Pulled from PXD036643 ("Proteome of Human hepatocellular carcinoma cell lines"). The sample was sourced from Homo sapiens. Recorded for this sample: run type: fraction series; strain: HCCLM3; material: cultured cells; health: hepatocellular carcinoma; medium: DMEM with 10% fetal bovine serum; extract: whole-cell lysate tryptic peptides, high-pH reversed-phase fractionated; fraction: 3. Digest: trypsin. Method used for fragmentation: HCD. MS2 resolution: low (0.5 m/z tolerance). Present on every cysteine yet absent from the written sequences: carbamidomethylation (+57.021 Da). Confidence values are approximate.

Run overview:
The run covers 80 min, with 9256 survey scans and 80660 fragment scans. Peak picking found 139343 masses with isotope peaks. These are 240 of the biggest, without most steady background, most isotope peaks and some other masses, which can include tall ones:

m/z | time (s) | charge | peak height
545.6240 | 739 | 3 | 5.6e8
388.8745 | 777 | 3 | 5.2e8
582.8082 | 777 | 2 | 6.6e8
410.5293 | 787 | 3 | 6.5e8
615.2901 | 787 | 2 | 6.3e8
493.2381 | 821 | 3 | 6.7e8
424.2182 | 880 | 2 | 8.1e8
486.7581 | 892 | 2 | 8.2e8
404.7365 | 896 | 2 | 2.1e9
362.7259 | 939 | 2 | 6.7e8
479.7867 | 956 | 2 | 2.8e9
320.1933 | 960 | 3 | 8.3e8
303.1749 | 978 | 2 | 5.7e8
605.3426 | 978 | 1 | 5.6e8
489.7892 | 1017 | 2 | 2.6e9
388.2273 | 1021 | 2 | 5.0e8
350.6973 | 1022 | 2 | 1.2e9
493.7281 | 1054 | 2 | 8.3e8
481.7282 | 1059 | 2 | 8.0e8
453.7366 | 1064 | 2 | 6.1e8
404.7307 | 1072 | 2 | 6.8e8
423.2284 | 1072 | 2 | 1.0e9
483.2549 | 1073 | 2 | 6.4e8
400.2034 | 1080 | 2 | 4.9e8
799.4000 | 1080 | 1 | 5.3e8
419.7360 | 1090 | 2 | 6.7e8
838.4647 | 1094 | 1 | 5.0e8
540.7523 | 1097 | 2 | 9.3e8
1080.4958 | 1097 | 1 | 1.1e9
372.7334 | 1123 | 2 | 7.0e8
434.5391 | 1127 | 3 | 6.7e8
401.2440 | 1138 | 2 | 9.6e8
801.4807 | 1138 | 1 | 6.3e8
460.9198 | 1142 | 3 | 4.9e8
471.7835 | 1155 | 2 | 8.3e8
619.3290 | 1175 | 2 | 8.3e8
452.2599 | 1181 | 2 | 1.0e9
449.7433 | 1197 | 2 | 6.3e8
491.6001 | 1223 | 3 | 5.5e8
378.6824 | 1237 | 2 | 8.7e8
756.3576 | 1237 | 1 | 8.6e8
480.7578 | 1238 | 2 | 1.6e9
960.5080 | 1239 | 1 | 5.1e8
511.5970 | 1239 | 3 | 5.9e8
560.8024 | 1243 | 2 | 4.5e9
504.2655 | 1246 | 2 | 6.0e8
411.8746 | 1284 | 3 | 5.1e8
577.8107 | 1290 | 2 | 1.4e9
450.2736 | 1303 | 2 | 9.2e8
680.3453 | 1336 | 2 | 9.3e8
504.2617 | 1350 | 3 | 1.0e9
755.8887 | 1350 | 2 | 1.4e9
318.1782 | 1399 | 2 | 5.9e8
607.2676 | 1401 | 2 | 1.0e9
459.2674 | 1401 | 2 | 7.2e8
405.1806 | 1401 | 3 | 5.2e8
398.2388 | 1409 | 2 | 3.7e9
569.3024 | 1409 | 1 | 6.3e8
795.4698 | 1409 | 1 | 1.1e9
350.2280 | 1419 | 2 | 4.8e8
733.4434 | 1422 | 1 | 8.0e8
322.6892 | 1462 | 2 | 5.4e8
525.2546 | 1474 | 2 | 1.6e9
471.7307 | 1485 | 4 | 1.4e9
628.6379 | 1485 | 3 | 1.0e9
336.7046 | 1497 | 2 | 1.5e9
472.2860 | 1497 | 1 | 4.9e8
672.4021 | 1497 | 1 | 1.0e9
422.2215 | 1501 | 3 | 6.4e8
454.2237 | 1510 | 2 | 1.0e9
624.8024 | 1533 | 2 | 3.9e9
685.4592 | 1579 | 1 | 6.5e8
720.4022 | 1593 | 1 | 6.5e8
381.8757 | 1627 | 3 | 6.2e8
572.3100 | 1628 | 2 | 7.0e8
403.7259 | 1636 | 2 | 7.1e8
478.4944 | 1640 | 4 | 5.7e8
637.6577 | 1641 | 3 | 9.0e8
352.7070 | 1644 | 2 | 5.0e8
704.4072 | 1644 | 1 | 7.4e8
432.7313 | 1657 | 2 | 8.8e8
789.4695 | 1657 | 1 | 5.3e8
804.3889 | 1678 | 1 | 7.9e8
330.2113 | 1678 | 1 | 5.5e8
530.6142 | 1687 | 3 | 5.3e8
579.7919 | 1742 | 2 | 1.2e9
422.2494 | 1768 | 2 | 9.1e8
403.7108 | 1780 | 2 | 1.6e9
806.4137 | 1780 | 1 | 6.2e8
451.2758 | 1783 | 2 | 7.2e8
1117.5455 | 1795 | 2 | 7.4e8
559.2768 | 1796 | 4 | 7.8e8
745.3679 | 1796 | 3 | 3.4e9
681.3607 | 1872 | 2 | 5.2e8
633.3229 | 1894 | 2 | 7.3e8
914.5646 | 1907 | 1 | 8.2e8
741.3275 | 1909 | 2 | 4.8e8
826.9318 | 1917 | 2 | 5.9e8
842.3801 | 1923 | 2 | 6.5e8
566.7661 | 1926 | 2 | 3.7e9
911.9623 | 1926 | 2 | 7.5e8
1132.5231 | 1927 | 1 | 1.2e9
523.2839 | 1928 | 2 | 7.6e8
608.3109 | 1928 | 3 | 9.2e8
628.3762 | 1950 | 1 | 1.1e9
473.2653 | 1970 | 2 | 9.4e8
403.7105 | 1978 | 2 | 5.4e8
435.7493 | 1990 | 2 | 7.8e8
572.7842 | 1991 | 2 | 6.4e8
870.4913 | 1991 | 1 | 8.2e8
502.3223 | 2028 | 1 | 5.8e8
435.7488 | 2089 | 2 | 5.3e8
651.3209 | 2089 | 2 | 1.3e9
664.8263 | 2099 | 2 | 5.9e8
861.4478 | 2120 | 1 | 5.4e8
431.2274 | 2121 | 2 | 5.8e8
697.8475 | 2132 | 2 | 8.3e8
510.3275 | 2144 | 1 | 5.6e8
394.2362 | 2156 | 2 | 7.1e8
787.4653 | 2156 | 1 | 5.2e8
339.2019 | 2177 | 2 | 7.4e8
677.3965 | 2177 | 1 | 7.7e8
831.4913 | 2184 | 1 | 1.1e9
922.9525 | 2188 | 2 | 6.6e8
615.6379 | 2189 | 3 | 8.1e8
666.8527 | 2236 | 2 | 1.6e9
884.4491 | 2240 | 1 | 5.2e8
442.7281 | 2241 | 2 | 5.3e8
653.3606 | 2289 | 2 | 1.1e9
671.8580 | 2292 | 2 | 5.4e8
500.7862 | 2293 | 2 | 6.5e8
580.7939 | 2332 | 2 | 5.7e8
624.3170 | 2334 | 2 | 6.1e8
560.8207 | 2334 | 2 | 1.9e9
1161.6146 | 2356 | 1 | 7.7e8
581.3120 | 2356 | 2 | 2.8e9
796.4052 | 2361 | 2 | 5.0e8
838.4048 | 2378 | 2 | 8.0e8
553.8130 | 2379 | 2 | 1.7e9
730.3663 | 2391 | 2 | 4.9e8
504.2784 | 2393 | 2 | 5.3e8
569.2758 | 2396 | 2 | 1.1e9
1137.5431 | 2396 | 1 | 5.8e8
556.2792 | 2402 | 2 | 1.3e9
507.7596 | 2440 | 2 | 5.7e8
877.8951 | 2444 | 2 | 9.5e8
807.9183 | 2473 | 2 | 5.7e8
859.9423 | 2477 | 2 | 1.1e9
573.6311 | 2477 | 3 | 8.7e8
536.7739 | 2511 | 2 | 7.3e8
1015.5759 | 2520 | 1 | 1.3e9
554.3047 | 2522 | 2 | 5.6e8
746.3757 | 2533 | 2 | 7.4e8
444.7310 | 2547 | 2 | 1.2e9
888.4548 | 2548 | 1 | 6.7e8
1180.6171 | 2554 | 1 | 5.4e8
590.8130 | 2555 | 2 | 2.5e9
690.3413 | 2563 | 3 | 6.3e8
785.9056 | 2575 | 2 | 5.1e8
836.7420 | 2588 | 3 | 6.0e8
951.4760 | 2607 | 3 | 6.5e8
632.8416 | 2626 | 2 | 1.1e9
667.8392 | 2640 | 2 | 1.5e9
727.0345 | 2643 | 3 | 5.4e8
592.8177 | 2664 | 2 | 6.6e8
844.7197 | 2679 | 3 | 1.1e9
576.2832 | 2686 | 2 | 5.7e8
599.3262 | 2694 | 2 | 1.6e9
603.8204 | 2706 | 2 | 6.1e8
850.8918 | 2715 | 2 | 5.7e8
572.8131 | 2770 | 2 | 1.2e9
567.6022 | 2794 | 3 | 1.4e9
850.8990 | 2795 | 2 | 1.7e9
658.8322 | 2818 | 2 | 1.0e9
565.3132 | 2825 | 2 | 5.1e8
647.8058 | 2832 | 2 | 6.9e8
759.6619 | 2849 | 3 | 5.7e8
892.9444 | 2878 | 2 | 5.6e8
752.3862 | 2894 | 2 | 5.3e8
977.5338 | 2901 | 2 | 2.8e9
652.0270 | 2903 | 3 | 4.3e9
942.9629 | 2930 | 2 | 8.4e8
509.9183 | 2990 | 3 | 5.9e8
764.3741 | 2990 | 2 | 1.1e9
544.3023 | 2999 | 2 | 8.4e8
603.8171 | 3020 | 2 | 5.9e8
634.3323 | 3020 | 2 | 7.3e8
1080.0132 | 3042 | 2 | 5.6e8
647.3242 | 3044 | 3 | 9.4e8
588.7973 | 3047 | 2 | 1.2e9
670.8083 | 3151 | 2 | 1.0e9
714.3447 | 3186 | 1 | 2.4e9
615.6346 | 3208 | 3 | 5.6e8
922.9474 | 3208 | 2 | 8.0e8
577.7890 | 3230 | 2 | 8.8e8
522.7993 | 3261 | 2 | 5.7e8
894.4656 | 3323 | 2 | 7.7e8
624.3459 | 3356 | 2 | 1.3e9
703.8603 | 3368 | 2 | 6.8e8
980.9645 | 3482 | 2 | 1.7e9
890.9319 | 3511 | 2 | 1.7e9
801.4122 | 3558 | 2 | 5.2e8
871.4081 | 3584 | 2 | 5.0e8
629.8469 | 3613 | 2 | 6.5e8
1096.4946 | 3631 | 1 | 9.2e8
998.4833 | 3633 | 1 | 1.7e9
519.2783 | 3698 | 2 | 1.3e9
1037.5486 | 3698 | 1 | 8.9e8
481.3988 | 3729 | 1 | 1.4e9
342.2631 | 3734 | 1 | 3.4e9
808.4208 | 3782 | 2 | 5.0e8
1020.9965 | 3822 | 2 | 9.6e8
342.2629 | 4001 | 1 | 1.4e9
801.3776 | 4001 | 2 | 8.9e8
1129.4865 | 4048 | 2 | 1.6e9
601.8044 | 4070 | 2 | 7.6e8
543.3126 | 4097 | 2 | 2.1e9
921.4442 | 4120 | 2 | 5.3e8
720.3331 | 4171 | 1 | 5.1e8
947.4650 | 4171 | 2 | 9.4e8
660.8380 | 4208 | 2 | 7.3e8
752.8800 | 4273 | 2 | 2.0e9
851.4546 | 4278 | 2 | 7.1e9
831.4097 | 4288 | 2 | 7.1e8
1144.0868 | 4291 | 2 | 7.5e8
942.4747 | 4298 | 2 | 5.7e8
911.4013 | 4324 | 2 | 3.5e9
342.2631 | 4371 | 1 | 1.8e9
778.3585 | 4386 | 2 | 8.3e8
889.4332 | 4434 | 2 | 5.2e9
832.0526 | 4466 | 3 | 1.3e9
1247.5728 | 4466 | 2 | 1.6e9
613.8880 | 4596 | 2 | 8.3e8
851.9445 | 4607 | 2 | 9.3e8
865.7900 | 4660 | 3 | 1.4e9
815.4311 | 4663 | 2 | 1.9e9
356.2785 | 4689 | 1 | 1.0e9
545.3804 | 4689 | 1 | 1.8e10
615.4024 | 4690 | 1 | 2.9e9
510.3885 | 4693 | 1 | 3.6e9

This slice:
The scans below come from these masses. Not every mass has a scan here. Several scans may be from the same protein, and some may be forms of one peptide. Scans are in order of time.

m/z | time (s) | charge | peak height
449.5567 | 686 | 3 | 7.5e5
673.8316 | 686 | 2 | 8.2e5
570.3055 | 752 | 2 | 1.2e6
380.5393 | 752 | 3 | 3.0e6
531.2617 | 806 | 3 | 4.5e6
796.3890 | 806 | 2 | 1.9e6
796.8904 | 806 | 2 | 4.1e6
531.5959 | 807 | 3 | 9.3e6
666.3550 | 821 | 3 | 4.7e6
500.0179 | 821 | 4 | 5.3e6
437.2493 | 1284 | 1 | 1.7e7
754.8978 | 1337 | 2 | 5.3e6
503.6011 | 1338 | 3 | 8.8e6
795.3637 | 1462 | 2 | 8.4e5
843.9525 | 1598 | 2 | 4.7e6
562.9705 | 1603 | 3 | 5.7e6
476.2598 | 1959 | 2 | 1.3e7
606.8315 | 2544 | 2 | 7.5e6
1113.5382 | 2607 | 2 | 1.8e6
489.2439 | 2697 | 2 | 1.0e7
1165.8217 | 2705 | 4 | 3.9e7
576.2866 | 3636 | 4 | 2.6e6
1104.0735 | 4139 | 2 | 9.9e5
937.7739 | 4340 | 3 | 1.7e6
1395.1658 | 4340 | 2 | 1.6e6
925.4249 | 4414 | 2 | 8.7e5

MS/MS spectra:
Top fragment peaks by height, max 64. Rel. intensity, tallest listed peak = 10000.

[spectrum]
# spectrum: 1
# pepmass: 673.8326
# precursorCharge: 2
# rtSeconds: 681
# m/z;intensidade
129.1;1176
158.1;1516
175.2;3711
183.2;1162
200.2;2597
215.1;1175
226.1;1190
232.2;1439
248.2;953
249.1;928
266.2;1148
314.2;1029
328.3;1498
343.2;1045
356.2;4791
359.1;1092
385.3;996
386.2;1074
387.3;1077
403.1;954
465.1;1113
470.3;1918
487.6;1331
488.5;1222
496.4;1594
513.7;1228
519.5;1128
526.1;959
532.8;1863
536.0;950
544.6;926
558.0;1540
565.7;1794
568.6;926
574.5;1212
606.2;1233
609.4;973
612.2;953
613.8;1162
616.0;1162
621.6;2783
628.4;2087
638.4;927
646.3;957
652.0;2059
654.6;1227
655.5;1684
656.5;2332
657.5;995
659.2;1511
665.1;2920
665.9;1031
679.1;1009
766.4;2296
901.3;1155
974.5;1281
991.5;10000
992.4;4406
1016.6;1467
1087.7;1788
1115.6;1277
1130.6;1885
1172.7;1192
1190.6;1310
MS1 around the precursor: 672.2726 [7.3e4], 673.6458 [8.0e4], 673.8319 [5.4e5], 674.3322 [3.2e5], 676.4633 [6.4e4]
Fragment assignments:
  175.2 y1
  232.2 y2
  766.4 y7
  991.5 y9
  496.4 y9(2+)
  574.5 y10(2+)
  638.4 y11(2+)
  200.2 b2
  356.2 b3
  1016.6 b9
  1115.6 b10
  1172.7 b11
  158.1 y1-NH3
  314.2 y3-NH3
  974.5 y9-NH3
  1130.6 y10-NH3
  183.2 b2-NH3
  328.3 a3
  665.1 precursor-H2O(2+)
  992.4 y9 iso1
Proposed peptide: AQRPQSCTSVGR (confidence 99%)

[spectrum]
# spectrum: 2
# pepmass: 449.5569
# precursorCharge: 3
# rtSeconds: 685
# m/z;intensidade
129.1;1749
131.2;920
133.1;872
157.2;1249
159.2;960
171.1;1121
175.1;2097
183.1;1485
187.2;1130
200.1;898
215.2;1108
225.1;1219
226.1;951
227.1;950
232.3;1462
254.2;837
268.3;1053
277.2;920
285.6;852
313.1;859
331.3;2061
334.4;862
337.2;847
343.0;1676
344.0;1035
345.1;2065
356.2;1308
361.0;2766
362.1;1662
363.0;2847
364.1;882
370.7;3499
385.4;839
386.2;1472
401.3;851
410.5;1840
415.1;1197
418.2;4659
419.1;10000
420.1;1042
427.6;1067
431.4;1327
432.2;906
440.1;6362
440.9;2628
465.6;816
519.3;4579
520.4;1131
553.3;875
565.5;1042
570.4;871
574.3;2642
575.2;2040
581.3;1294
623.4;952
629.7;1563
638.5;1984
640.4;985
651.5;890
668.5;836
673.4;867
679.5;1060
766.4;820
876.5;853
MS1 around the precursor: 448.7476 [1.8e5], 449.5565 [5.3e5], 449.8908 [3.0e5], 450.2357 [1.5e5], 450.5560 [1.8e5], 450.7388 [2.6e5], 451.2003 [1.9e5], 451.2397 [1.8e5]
The same neutral mass as scan 1, in a different charge state and at about the same time. Shared peaks include that scan's b2, b3, y1, y7, y10(2+) and y11(2+).
Fragment assignments:
  175.1 y1
  331.3 y3
  418.2 y4
  519.3 y5
  766.4 y7
  574.3 y10(2+)
  638.5 y11(2+)
  200.1 b2
  356.2 b3
  581.3 b5
  668.5 b6
  183.1 b2-NH3
  553.3 a5
  520.4 y5 iso1
Proposed peptide: AQRPQSCTSVGR (confidence 99%)

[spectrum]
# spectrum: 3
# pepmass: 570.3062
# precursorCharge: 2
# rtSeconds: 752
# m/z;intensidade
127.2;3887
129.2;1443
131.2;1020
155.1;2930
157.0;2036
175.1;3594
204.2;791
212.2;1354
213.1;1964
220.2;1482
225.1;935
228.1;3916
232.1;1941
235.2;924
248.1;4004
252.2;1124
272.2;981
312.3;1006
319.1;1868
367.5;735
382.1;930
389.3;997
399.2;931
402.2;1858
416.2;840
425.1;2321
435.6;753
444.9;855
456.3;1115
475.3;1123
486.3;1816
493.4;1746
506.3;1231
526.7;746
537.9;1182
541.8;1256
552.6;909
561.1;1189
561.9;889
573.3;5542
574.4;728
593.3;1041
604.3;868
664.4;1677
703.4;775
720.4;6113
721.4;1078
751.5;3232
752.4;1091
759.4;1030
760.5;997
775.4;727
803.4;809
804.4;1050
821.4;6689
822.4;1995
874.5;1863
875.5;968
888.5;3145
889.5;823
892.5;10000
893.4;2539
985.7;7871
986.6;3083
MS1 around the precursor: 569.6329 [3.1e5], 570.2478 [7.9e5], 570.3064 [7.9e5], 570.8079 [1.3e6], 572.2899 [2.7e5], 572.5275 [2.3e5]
Fragment assignments:
  175.1 y1
  272.2 y2
  456.3 y4
  593.3 y5
  664.4 y6
  751.5 y7
  888.5 y8
  444.9 y8(2+)
  985.7 y9
  493.4 y9(2+)
  541.8 y10(2+)
  155.1 b2
  252.2 b3
  389.3 b4
  157.0 y1-H2O
  435.6 y8-H2O(2+)
  127.2 a2
  752.4 y7 iso1
  889.5 y8 iso1
  986.6 y9 iso1
Proposed peptide: GPPHSAHALPR (confidence 99%)

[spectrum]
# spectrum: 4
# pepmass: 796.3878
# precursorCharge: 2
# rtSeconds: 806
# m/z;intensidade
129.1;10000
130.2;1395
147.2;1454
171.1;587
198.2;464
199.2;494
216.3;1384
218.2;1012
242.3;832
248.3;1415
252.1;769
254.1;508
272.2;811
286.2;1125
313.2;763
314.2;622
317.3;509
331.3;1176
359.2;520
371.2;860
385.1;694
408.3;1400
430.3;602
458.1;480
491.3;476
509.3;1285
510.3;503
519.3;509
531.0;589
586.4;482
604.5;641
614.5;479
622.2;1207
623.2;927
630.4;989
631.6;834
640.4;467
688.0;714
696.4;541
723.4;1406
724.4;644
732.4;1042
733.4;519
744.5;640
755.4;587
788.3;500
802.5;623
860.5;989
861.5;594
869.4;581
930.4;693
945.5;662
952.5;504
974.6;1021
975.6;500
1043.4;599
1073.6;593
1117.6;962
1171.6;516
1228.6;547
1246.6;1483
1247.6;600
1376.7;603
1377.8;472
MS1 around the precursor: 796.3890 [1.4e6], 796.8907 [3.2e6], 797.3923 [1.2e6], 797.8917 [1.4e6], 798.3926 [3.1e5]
Fragment assignments:
  147.2 y1
  248.3 y2
  408.3 y3
  509.3 y4
  860.5 y7
  974.6 y8
  1073.6 y9
  1376.7 y12
  216.3 b2
  331.3 b3
  519.3 b5
  732.4 b7
  869.4 b8
  129.1 y1-H2O
  604.5 y5-H2O
  198.2 b2-H2O
  199.2 b2-NH3
  313.2 b3-H2O
  952.5 b9-H2O
  622.2 y5 or y11-H2O(2+)
  723.4 y6 or b13(2+)
  510.3 y4 iso1
  733.4 b7 iso1
  861.5 y7 iso1
  975.6 y8 iso1
  1377.8 y12 iso1
Proposed peptide: SKDSTVNHTLTCTK (confidence 99%)

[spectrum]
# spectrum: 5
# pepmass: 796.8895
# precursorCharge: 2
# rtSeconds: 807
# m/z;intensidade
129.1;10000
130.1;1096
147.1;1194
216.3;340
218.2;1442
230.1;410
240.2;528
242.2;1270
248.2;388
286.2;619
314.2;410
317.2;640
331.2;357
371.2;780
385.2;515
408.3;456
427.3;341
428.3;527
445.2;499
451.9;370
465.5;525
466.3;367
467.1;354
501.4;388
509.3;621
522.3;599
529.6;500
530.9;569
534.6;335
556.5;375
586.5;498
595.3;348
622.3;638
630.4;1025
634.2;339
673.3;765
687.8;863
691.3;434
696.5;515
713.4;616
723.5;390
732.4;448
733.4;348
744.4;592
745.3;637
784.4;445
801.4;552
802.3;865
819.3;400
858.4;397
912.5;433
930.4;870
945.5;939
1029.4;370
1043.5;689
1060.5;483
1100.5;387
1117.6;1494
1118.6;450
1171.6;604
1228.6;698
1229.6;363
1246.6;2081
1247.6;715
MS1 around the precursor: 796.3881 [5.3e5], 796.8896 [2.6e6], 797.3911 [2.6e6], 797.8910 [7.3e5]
Fragment assignments:
  147.1 y1
  248.2 y2
  408.3 y3
  509.3 y4
  622.3 y5
  216.3 b2
  331.2 b3
  732.4 b7
  129.1 y1-H2O
  230.1 y2-H2O
  314.2 b3-NH3
  501.4 b5-H2O
Proposed peptide: SKDSTVNHTLTCTK at M+1 (confidence 90%)

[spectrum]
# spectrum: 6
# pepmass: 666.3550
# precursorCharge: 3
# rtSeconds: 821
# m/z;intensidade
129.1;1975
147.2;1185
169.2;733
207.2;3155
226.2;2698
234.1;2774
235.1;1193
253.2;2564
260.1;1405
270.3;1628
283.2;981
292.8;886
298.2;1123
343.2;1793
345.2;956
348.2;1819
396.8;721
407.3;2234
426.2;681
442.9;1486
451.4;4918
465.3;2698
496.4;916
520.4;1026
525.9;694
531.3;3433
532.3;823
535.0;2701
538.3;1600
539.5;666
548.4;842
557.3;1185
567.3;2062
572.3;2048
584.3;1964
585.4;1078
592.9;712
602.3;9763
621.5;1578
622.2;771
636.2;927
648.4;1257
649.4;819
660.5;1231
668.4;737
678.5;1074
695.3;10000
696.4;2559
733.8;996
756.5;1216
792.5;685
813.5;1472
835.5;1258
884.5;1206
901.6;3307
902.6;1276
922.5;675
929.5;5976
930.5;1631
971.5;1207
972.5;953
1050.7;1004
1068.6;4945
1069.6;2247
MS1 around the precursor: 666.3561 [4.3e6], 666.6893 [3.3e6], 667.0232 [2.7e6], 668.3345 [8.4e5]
Fragment assignments:
  147.2 y1
  234.1 y2
  531.3 y5
  756.5 y7
  813.5 y8
  407.3 y8(2+)
  884.5 y9
  442.9 y9(2+)
  971.5 y10
  1068.6 y11
  535.0 y11(2+)
  270.3 b2
  496.4 b4
  567.3 b5
  695.3 b6
  348.2 b6(2+)
  792.5 b7
  929.5 b8
  465.3 b8(2+)
  343.2 b9(3+)
  557.3 b10(2+)
  592.9 b11(2+)
  621.5 b12(2+)
  733.8 b14(2+)
  129.1 y1-H2O
  345.2 y3-H2O
  525.9 y11-H2O(2+)
  253.2 b2-NH3
  548.4 b10-H2O(2+)
  660.5 precursor-H2O(3+)
  532.3 y5 iso1
  696.4 b6 iso1
  930.5 b8 iso1
  972.5 y10 iso1
  1069.6 y11 iso1
Proposed peptide: LRPEAQPHPSAGPKPAESK (confidence 99%)

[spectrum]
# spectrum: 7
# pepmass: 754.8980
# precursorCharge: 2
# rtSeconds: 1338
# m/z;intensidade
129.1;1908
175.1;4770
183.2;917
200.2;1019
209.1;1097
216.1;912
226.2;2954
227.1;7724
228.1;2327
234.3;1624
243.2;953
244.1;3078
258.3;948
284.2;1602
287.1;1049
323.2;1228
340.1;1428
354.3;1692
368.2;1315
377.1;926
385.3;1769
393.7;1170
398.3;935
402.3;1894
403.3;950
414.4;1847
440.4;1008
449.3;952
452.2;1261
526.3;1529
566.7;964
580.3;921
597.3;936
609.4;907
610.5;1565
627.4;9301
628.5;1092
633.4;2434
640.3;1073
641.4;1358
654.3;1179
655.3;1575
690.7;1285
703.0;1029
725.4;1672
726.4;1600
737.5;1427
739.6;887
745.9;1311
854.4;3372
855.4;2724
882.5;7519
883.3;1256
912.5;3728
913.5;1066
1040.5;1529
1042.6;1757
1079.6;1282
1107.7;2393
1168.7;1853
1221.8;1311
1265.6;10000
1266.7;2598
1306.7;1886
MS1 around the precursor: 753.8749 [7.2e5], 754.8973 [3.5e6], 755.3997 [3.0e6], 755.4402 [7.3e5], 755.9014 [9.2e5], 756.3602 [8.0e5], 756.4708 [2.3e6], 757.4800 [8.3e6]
Fragment assignments:
  175.1 y1
  402.3 y3
  627.4 y5
  912.5 y8
  1040.5 y9
  1168.7 y11
  1265.6 y12
  633.4 y12(2+)
  244.1 b2
  398.3 b4
  597.3 b6
  654.3 b7
  882.5 b9
  385.3 y3-NH3
  609.4 y5-H2O
  226.2 b2-H2O
  227.1 b2-NH3
  323.2 b3-H2O
  452.2 b5-NH3
  580.3 b6-NH3
  216.1 a2
  725.4 a8
  1306.7 a13
  745.9 precursor-H2O(2+)
  628.5 y5 iso1
  883.3 b9 iso1
  913.5 y8 iso1
  1266.7 y12 iso1
Proposed peptide: SRPGAQGVEPQNLR (confidence 99%)

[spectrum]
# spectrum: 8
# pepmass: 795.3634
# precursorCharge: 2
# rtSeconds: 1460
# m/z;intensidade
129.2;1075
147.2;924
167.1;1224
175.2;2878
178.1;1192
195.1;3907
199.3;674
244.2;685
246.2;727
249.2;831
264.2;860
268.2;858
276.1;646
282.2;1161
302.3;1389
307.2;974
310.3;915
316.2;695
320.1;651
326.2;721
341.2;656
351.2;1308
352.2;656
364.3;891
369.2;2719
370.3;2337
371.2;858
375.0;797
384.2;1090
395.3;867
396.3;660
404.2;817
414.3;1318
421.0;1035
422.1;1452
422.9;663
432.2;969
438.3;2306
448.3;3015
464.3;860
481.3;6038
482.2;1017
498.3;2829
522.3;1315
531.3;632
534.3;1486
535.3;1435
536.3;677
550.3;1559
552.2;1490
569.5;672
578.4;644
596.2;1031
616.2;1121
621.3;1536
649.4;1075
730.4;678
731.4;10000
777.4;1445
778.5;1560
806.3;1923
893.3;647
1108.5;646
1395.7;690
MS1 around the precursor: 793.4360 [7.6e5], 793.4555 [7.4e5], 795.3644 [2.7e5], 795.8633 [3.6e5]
Fragment assignments:
  147.2 y1
  307.2 y2
  481.3 y4
  596.2 y5
  806.3 y7
  893.3 y8
  1108.5 y10
  1395.7 y13
  195.1 b2
  282.2 b3
  369.2 b4
  129.2 y1-H2O
  578.4 y5-H2O
  438.3 y8-H2O(2+)
  178.1 b2-NH3
  264.2 b3-H2O
  351.2 b4-H2O
  464.3 b5-H2O
  167.1 a2
  341.2 a4
Proposed peptide: GHSSLTNSPLDSSCK (confidence 99%)

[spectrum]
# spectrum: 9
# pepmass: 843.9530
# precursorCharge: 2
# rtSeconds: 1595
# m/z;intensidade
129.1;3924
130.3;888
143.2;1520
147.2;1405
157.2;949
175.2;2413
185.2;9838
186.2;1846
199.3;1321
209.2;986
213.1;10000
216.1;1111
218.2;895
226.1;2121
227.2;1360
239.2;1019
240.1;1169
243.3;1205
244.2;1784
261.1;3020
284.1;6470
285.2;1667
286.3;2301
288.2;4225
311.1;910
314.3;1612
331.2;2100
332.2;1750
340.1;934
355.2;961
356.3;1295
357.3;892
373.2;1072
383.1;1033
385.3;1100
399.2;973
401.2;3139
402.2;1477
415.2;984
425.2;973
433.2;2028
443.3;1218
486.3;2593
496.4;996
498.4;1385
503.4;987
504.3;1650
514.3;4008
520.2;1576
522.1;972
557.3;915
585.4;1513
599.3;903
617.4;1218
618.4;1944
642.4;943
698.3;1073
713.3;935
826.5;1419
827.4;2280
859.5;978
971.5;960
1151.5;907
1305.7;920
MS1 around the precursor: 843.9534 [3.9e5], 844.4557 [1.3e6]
Fragment assignments:
  147.2 y1
  261.1 y2
  332.2 y3
  433.2 y4
  504.3 y5
  617.4 y6
  859.5 y8
  213.1 b2
  284.1 b3
  383.1 b4
  498.4 b5
  585.4 b6
  129.1 y1-H2O
  314.3 y3-H2O
  415.2 y4-H2O
  486.3 y5-H2O
  599.3 y6-H2O
  185.2 a2
  355.2 a4
  557.3 a6
Proposed peptide: VIAVDSDKNQLATANK (confidence 99%)

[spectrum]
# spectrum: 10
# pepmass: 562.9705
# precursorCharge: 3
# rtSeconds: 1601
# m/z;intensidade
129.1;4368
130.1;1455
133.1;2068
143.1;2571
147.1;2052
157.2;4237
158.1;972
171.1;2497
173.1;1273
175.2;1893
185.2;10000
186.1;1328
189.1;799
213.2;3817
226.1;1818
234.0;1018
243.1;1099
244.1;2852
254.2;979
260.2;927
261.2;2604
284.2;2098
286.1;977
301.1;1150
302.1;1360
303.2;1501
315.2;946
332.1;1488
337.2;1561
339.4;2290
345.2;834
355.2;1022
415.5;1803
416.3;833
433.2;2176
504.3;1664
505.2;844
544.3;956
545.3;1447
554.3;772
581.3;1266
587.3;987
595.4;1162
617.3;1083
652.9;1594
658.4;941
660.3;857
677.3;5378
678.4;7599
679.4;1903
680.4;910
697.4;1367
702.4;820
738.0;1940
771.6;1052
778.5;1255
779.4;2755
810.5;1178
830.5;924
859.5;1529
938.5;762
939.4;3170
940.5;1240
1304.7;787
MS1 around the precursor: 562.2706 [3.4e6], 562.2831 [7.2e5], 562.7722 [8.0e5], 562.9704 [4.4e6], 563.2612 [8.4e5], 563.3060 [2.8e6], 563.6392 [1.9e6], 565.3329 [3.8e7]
Same neutral mass as scan 9, in a different charge state and at about the same time. Shared peaks include that scan's b3, y1, y2, y3, y4, y5, y6 and y8.
Fragment assignments:
  147.1 y1
  261.2 y2
  332.1 y3
  433.2 y4
  504.3 y5
  617.3 y6
  859.5 y8
  595.4 y11(2+)
  1304.7 y12
  652.9 y12(2+)
  702.4 y13(2+)
  738.0 y14(2+)
  213.2 b2
  284.2 b3
  678.4 b13(2+)
  129.1 y1-H2O
  243.1 y2-H2O
  315.2 y3-NH3
  810.5 b8-H2O
  185.2 a2
Proposed peptide: VIAVDSDKNQLATANK (confidence 99%)

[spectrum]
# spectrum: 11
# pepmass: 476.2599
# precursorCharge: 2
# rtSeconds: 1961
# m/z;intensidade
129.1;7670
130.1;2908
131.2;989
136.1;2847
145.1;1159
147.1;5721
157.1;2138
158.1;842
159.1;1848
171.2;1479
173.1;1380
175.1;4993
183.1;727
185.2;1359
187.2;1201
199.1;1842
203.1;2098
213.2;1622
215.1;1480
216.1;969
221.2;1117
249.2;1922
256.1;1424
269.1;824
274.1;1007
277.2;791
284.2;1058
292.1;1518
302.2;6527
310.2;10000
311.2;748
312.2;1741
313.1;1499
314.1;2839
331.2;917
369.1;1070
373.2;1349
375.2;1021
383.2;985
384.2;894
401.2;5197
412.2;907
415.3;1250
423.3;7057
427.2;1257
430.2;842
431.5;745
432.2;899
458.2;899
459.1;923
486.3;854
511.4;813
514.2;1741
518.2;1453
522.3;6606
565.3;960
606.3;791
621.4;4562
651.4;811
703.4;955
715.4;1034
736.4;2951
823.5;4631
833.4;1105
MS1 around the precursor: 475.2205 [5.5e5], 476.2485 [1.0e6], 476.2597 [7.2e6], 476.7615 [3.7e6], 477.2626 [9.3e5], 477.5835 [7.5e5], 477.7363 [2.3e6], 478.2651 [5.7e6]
Fragment assignments:
  147.1 y1
  310.2 y2
  423.3 y3
  522.3 y4
  621.4 y5
  736.4 y6
  823.5 y7
  129.1 b2
  216.1 b3
  331.2 b4
  430.2 b5
  292.1 y2-H2O
  511.4 b6-H2O
  136.1 imm. Y
Proposed peptide: GASDVVLYK (confidence 99%)

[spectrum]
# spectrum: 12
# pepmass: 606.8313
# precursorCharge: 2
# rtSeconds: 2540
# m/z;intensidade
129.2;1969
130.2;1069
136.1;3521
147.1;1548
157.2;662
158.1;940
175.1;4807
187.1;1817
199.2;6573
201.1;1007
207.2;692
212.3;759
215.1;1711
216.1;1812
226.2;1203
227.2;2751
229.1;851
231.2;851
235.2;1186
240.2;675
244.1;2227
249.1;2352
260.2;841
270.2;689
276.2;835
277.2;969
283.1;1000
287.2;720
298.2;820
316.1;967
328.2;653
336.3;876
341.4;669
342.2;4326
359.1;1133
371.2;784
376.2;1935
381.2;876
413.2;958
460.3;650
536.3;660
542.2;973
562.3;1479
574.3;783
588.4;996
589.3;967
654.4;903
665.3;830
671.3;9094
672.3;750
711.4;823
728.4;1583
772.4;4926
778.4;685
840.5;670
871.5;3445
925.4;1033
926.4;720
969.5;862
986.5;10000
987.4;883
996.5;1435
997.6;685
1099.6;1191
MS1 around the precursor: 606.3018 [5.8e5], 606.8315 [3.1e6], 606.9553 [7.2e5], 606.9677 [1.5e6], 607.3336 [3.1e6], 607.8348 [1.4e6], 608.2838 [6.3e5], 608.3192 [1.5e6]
Fragment assignments:
  175.1 y1
  460.3 y4
  574.3 y5
  671.3 y6
  336.3 y6(2+)
  772.4 y7
  871.5 y8
  986.5 y9
  1099.6 y10
  227.2 b2
  342.2 b3
  542.2 b5
  157.2 y1-H2O
  158.1 y1-NH3
  371.2 y3-H2O
  654.4 y6-NH3
  969.5 y9-NH3
  199.2 a2
  413.2 a4
  672.3 y6 iso1
  987.4 y9 iso1
Proposed peptide: LLDVTPNAVDR (confidence 99%)

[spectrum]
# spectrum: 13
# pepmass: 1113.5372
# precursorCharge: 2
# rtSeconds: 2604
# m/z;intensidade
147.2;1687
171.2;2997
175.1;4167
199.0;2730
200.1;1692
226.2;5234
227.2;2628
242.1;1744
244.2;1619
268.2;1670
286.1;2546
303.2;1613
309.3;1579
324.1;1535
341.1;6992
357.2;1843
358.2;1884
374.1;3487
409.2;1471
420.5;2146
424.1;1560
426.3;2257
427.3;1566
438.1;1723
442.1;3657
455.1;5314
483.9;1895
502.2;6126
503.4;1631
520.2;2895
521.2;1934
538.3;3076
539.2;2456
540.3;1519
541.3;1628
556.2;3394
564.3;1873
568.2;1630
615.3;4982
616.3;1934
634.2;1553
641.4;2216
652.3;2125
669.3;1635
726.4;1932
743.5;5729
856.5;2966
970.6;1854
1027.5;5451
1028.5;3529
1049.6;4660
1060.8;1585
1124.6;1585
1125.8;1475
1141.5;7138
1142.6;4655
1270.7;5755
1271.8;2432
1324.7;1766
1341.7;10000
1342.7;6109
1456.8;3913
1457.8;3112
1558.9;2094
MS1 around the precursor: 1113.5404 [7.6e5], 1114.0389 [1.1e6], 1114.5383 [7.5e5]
Fragment assignments:
  175.1 y1
  303.2 y2
  374.1 y3
  502.2 y4
  615.3 y5
  743.5 y6
  856.5 y7
  970.6 y8
  1027.5 y9
  1141.5 y10
  1270.7 y11
  1341.7 y12
  1456.8 y13
  199.0 b2
  442.1 b4
  556.2 b5
  669.3 b6
  286.1 y2-NH3
  357.2 y3-NH3
  726.4 y6-NH3
  1124.6 y10-NH3
  424.1 b4-H2O
  652.3 b6-NH3
  171.2 a2
  641.4 a6
  503.4 y4 iso1
  616.3 y5 iso1
  1028.5 y9 iso1
  1142.6 y10 iso1
  1271.8 y11 iso1
  1342.7 y12 iso1
  1457.8 y13 iso1
Proposed peptide: TPQDNLTDAENGNIQLQAQR (confidence 99%)

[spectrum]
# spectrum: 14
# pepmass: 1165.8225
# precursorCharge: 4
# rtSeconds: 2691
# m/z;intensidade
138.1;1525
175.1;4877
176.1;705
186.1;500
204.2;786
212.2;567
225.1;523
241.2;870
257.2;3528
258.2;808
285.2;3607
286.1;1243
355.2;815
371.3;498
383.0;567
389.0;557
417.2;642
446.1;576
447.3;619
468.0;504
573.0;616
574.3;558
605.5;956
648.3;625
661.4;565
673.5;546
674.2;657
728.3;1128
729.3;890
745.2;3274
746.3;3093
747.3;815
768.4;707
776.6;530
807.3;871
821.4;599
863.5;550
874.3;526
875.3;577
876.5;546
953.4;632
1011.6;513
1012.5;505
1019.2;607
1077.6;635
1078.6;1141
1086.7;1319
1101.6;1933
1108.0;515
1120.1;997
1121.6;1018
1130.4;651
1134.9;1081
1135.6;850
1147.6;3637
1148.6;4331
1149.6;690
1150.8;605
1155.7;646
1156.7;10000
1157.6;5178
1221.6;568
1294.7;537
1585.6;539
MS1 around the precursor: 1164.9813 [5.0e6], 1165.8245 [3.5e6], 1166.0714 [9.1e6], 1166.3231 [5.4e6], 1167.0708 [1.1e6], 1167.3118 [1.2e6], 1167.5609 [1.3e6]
Fragment assignments: no assignments
Proposed peptide: unknown

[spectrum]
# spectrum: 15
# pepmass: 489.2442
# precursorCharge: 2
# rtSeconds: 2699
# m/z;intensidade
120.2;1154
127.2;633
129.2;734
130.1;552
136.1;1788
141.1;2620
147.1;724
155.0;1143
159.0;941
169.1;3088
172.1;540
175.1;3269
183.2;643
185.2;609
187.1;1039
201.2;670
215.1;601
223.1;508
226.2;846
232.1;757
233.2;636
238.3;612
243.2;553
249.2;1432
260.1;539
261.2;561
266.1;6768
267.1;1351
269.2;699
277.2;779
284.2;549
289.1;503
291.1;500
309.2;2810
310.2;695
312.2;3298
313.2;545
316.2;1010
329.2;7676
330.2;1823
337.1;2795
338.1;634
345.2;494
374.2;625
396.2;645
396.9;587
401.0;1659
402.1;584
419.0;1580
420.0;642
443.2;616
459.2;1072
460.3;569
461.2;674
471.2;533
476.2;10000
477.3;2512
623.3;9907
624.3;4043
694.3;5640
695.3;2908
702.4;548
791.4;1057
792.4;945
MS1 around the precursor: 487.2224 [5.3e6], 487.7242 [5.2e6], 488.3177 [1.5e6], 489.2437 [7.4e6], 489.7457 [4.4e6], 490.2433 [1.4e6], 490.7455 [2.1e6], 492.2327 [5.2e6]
Fragment assignments:
  175.1 y1
  232.1 y2
  329.2 y3
  476.2 y4
  623.3 y5
  694.3 y6
  791.4 y7
  187.1 b2
  284.2 b3
  215.1 y2-NH3
  459.2 y4-NH3
  169.1 b2-H2O
  266.1 b3-H2O
  337.1 b4-H2O
  159.0 a2
  312.2 y5(2+) or y3-NH3
  120.2 imm. F
  477.3 y4 iso1
  624.3 y5 iso1
  695.3 y6 iso1
Proposed peptide: EGPAFFPGR (confidence 99%)

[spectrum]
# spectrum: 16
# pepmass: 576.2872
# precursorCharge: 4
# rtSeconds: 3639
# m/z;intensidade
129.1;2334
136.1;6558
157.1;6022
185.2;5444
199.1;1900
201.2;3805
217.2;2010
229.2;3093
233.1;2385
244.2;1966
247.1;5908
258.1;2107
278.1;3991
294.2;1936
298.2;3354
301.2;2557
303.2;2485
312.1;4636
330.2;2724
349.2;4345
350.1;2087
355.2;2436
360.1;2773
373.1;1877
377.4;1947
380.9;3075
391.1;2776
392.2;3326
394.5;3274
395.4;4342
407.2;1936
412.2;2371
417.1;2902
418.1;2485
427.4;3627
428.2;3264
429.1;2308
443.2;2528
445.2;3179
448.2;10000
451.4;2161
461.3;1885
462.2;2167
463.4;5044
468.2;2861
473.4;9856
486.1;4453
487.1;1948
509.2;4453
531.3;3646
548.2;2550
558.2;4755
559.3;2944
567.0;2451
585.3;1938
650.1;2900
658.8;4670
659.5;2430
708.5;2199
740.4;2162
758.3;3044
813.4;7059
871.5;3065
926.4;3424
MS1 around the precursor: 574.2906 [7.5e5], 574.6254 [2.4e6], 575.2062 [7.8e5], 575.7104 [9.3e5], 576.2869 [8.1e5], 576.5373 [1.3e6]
Fragment assignments:
  303.2 y2
  813.4 y6
  407.2 y6(2+)
  926.4 y7
  658.8 y10(2+)
  708.5 y11(2+)
  258.1 b2
  373.1 b3
  486.1 b4
  585.3 b5
  129.1 y1-H2O
  355.2 b3-H2O
  468.2 b4-H2O
  136.1 imm. Y
  487.1 b4 iso1
Proposed peptide: QEDLVNTSVYNILHEEDRK (confidence 99%)

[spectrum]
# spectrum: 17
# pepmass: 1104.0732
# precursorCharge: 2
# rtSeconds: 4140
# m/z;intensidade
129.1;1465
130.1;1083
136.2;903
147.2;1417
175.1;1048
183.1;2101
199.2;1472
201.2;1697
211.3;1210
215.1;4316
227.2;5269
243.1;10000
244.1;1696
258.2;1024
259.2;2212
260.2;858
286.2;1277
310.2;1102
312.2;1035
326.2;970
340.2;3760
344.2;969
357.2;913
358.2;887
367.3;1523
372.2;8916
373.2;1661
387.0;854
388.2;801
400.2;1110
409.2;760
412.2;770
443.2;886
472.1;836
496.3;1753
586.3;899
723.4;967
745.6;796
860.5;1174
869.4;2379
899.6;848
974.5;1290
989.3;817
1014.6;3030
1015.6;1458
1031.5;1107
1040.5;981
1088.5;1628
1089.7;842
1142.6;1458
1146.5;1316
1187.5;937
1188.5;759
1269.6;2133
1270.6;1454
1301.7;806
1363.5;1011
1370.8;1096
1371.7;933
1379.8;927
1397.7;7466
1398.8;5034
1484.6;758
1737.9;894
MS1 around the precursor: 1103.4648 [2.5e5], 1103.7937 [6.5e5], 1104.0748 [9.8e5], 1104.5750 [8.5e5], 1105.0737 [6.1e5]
Fragment assignments:
  147.2 y1
  310.2 y2
  367.3 y3
  496.3 y4
  723.4 y6
  860.5 y7
  1088.5 y9
  1187.5 y10
  1397.7 y12
  243.1 b2
  372.2 b3
  1484.6 b13
  129.1 y1-H2O
  1379.8 y12-H2O
  215.1 a2
  344.2 a3
  443.2 a4
  136.2 imm. Y
  373.2 b3 iso1
  1089.7 y9 iso1
  1188.5 y10 iso1
  1398.8 y12 iso1
Proposed peptide: IEEVPELPLVVEDKVEGYK with a sodium ion in place of a proton (+21.982 Da); the site is not settled (confidence 90%)

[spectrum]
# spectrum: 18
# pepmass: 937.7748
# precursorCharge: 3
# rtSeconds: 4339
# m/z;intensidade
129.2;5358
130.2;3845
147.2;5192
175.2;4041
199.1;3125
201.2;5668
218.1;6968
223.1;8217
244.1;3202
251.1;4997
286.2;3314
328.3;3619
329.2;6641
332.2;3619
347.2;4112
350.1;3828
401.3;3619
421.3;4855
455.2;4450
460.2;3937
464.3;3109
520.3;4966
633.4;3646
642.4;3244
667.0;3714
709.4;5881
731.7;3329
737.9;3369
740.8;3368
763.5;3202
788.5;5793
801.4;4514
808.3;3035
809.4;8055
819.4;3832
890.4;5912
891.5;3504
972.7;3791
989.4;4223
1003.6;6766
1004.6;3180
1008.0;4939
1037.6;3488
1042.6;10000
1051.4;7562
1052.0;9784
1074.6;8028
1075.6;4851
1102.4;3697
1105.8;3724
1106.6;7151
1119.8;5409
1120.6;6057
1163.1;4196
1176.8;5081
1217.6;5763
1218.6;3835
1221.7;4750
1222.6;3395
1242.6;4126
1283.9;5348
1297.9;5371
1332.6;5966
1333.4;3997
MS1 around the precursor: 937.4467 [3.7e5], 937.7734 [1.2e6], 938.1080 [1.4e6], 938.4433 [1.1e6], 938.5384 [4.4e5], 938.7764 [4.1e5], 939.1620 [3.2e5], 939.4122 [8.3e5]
Fragment assignments: no assignments
Proposed peptide: no confident match

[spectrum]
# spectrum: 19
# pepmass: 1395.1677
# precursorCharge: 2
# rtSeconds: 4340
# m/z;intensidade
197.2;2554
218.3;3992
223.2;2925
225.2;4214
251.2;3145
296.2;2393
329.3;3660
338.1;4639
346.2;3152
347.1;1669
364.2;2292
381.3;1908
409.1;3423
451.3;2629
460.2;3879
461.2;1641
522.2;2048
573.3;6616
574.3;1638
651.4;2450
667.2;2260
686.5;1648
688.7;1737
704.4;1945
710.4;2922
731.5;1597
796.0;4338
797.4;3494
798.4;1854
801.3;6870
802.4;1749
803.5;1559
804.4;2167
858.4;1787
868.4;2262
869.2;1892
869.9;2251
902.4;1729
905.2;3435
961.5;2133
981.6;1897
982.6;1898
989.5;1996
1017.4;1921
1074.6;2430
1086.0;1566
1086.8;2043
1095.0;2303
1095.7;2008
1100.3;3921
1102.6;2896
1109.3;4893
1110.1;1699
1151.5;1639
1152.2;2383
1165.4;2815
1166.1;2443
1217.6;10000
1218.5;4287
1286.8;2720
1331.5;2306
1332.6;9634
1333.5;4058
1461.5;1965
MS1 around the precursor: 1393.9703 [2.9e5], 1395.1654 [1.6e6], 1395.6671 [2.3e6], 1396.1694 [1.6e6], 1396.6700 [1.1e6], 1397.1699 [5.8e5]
Fragment assignments:
  218.3 y2
  460.2 y4
  573.3 y5
  710.4 y6
  797.4 y7
  868.4 y8
  981.6 y9
  801.3 b7
  858.4 b8
  989.5 b9
  1102.6 b10
  1217.6 b11
  1332.6 b12
  1461.5 b13
  731.5 b13(2+)
  796.0 b14(2+)
  961.5 a9 or b17(2+)
  461.2 y4 iso1
  574.3 y5 iso1
  798.4 y7 iso1
  802.4 b7 iso1
  1218.5 b11 iso1
  1333.5 b12 iso1
Proposed peptide: LSDVDRDGMLDDEEFALASHLIEAK (confidence 99%)

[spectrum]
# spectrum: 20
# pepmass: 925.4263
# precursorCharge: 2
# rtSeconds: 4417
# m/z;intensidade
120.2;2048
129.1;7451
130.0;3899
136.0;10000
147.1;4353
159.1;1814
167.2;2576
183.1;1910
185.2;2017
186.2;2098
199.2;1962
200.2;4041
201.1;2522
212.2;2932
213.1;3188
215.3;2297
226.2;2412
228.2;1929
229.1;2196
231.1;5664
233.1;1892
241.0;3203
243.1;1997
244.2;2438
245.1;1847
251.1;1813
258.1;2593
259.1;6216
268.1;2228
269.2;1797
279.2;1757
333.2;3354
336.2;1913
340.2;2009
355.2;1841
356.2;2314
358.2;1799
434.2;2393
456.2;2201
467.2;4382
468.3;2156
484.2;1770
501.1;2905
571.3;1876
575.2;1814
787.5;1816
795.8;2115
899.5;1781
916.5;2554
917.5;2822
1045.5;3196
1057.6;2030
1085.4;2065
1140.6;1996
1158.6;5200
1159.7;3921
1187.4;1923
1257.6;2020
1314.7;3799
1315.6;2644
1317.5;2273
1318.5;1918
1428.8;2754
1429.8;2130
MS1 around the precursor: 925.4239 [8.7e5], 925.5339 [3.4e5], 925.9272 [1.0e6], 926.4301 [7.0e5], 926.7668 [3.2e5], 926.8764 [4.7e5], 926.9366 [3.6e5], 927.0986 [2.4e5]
Fragment assignments:
  147.1 y1
  355.2 y3
  456.2 y4
  787.5 y7
  1045.5 y9
  1158.6 y10
  1257.6 y11
  1314.7 y12
  1428.8 y13
  259.1 b2
  129.1 y1-H2O
  1140.6 y10-H2O
  241.0 b2-H2O
  917.5 b8-NH3
  231.1 a2
  120.2 imm. F
  136.0 imm. Y
  1159.7 y10 iso1
  1315.6 y12 iso1
  1429.8 y13 iso1
Proposed peptide: EEYNGVIEEFLATGEK with a sodium ion in place of a proton (+21.982 Da) (unlocalised) (confidence 90%)

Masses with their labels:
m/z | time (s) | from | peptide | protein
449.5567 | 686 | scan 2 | AQRPQSCTSVGR | GTSE1
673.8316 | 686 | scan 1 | AQRPQSCTSVGR | GTSE1
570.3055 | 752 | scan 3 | GPPHSAHALPR | GTSE1
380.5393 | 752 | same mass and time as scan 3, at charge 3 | GPPHSAHALPR | GTSE1
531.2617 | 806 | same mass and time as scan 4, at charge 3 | SKDSTVNHTLTCTK | LGALS8
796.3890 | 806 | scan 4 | SKDSTVNHTLTCTK | LGALS8
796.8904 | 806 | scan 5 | SKDSTVNHTLTCTK at M+1 | LGALS8
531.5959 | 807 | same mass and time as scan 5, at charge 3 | SKDSTVNHTLTCTK at M+1 | LGALS8
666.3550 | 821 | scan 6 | LRPEAQPHPSAGPKPAESK | TJP1
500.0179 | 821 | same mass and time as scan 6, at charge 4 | LRPEAQPHPSAGPKPAESK | TJP1
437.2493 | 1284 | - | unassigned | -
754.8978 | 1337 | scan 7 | SRPGAQGVEPQNLR | GATAD2B
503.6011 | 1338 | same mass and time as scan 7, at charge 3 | SRPGAQGVEPQNLR | GATAD2B
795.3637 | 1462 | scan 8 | GHSSLTNSPLDSSCK | NCOA3
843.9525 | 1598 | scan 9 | VIAVDSDKNQLATANK | EHHADH
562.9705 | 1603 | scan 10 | VIAVDSDKNQLATANK | EHHADH
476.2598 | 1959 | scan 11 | GASDVVLYK | FARSB
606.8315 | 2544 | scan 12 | LLDVTPNAVDR | TJP1
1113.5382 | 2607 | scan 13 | TPQDNLTDAENGNIQLQAQR | NEDD4
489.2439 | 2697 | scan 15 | EGPAFFPGR | FARSB
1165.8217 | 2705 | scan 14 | unassigned | -
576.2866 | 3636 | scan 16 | QEDLVNTSVYNILHEEDRK | NCOA3
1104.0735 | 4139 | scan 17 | IEEVPELPLVVEDKVEGYK plus a sodium ion in place of a proton (+21.982 Da), site not determined | RPL4
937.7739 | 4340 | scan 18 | unassigned | -
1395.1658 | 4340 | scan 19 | LSDVDRDGMLDDEEFALASHLIEAK | EHD2
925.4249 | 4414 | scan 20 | EEYNGVIEEFLATGEK with a sodium ion in place of a proton (+21.982 Da) (unlocalised) | RNPEP

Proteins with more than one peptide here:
- Scans 1, 2 and 3: 2 peptides of G2 and S phase-expressed protein 1 (GTSE1, Q9NYZ3). These scans cover residues 204-214 and 491-502 of its 739 residues.
- Scans 6 and 12: 2 peptides of Tight junction protein 1 (TJP1, Q07157). These scans cover residues 705-715 and 1171-1189 of its 1748 residues.
- Scans 8 and 16: 2 peptides of Nuclear receptor coactivator 3 (NCOA3, Q9Y6Q9). These scans cover residues 149-167 and 633-647 of its 1424 residues.
- Scans 11 and 15: 2 peptides of Phenylalanine--tRNA ligase beta subunit (FARSB, Q9NSD9). These scans cover residues 56-64 and 539-547 of its 589 residues.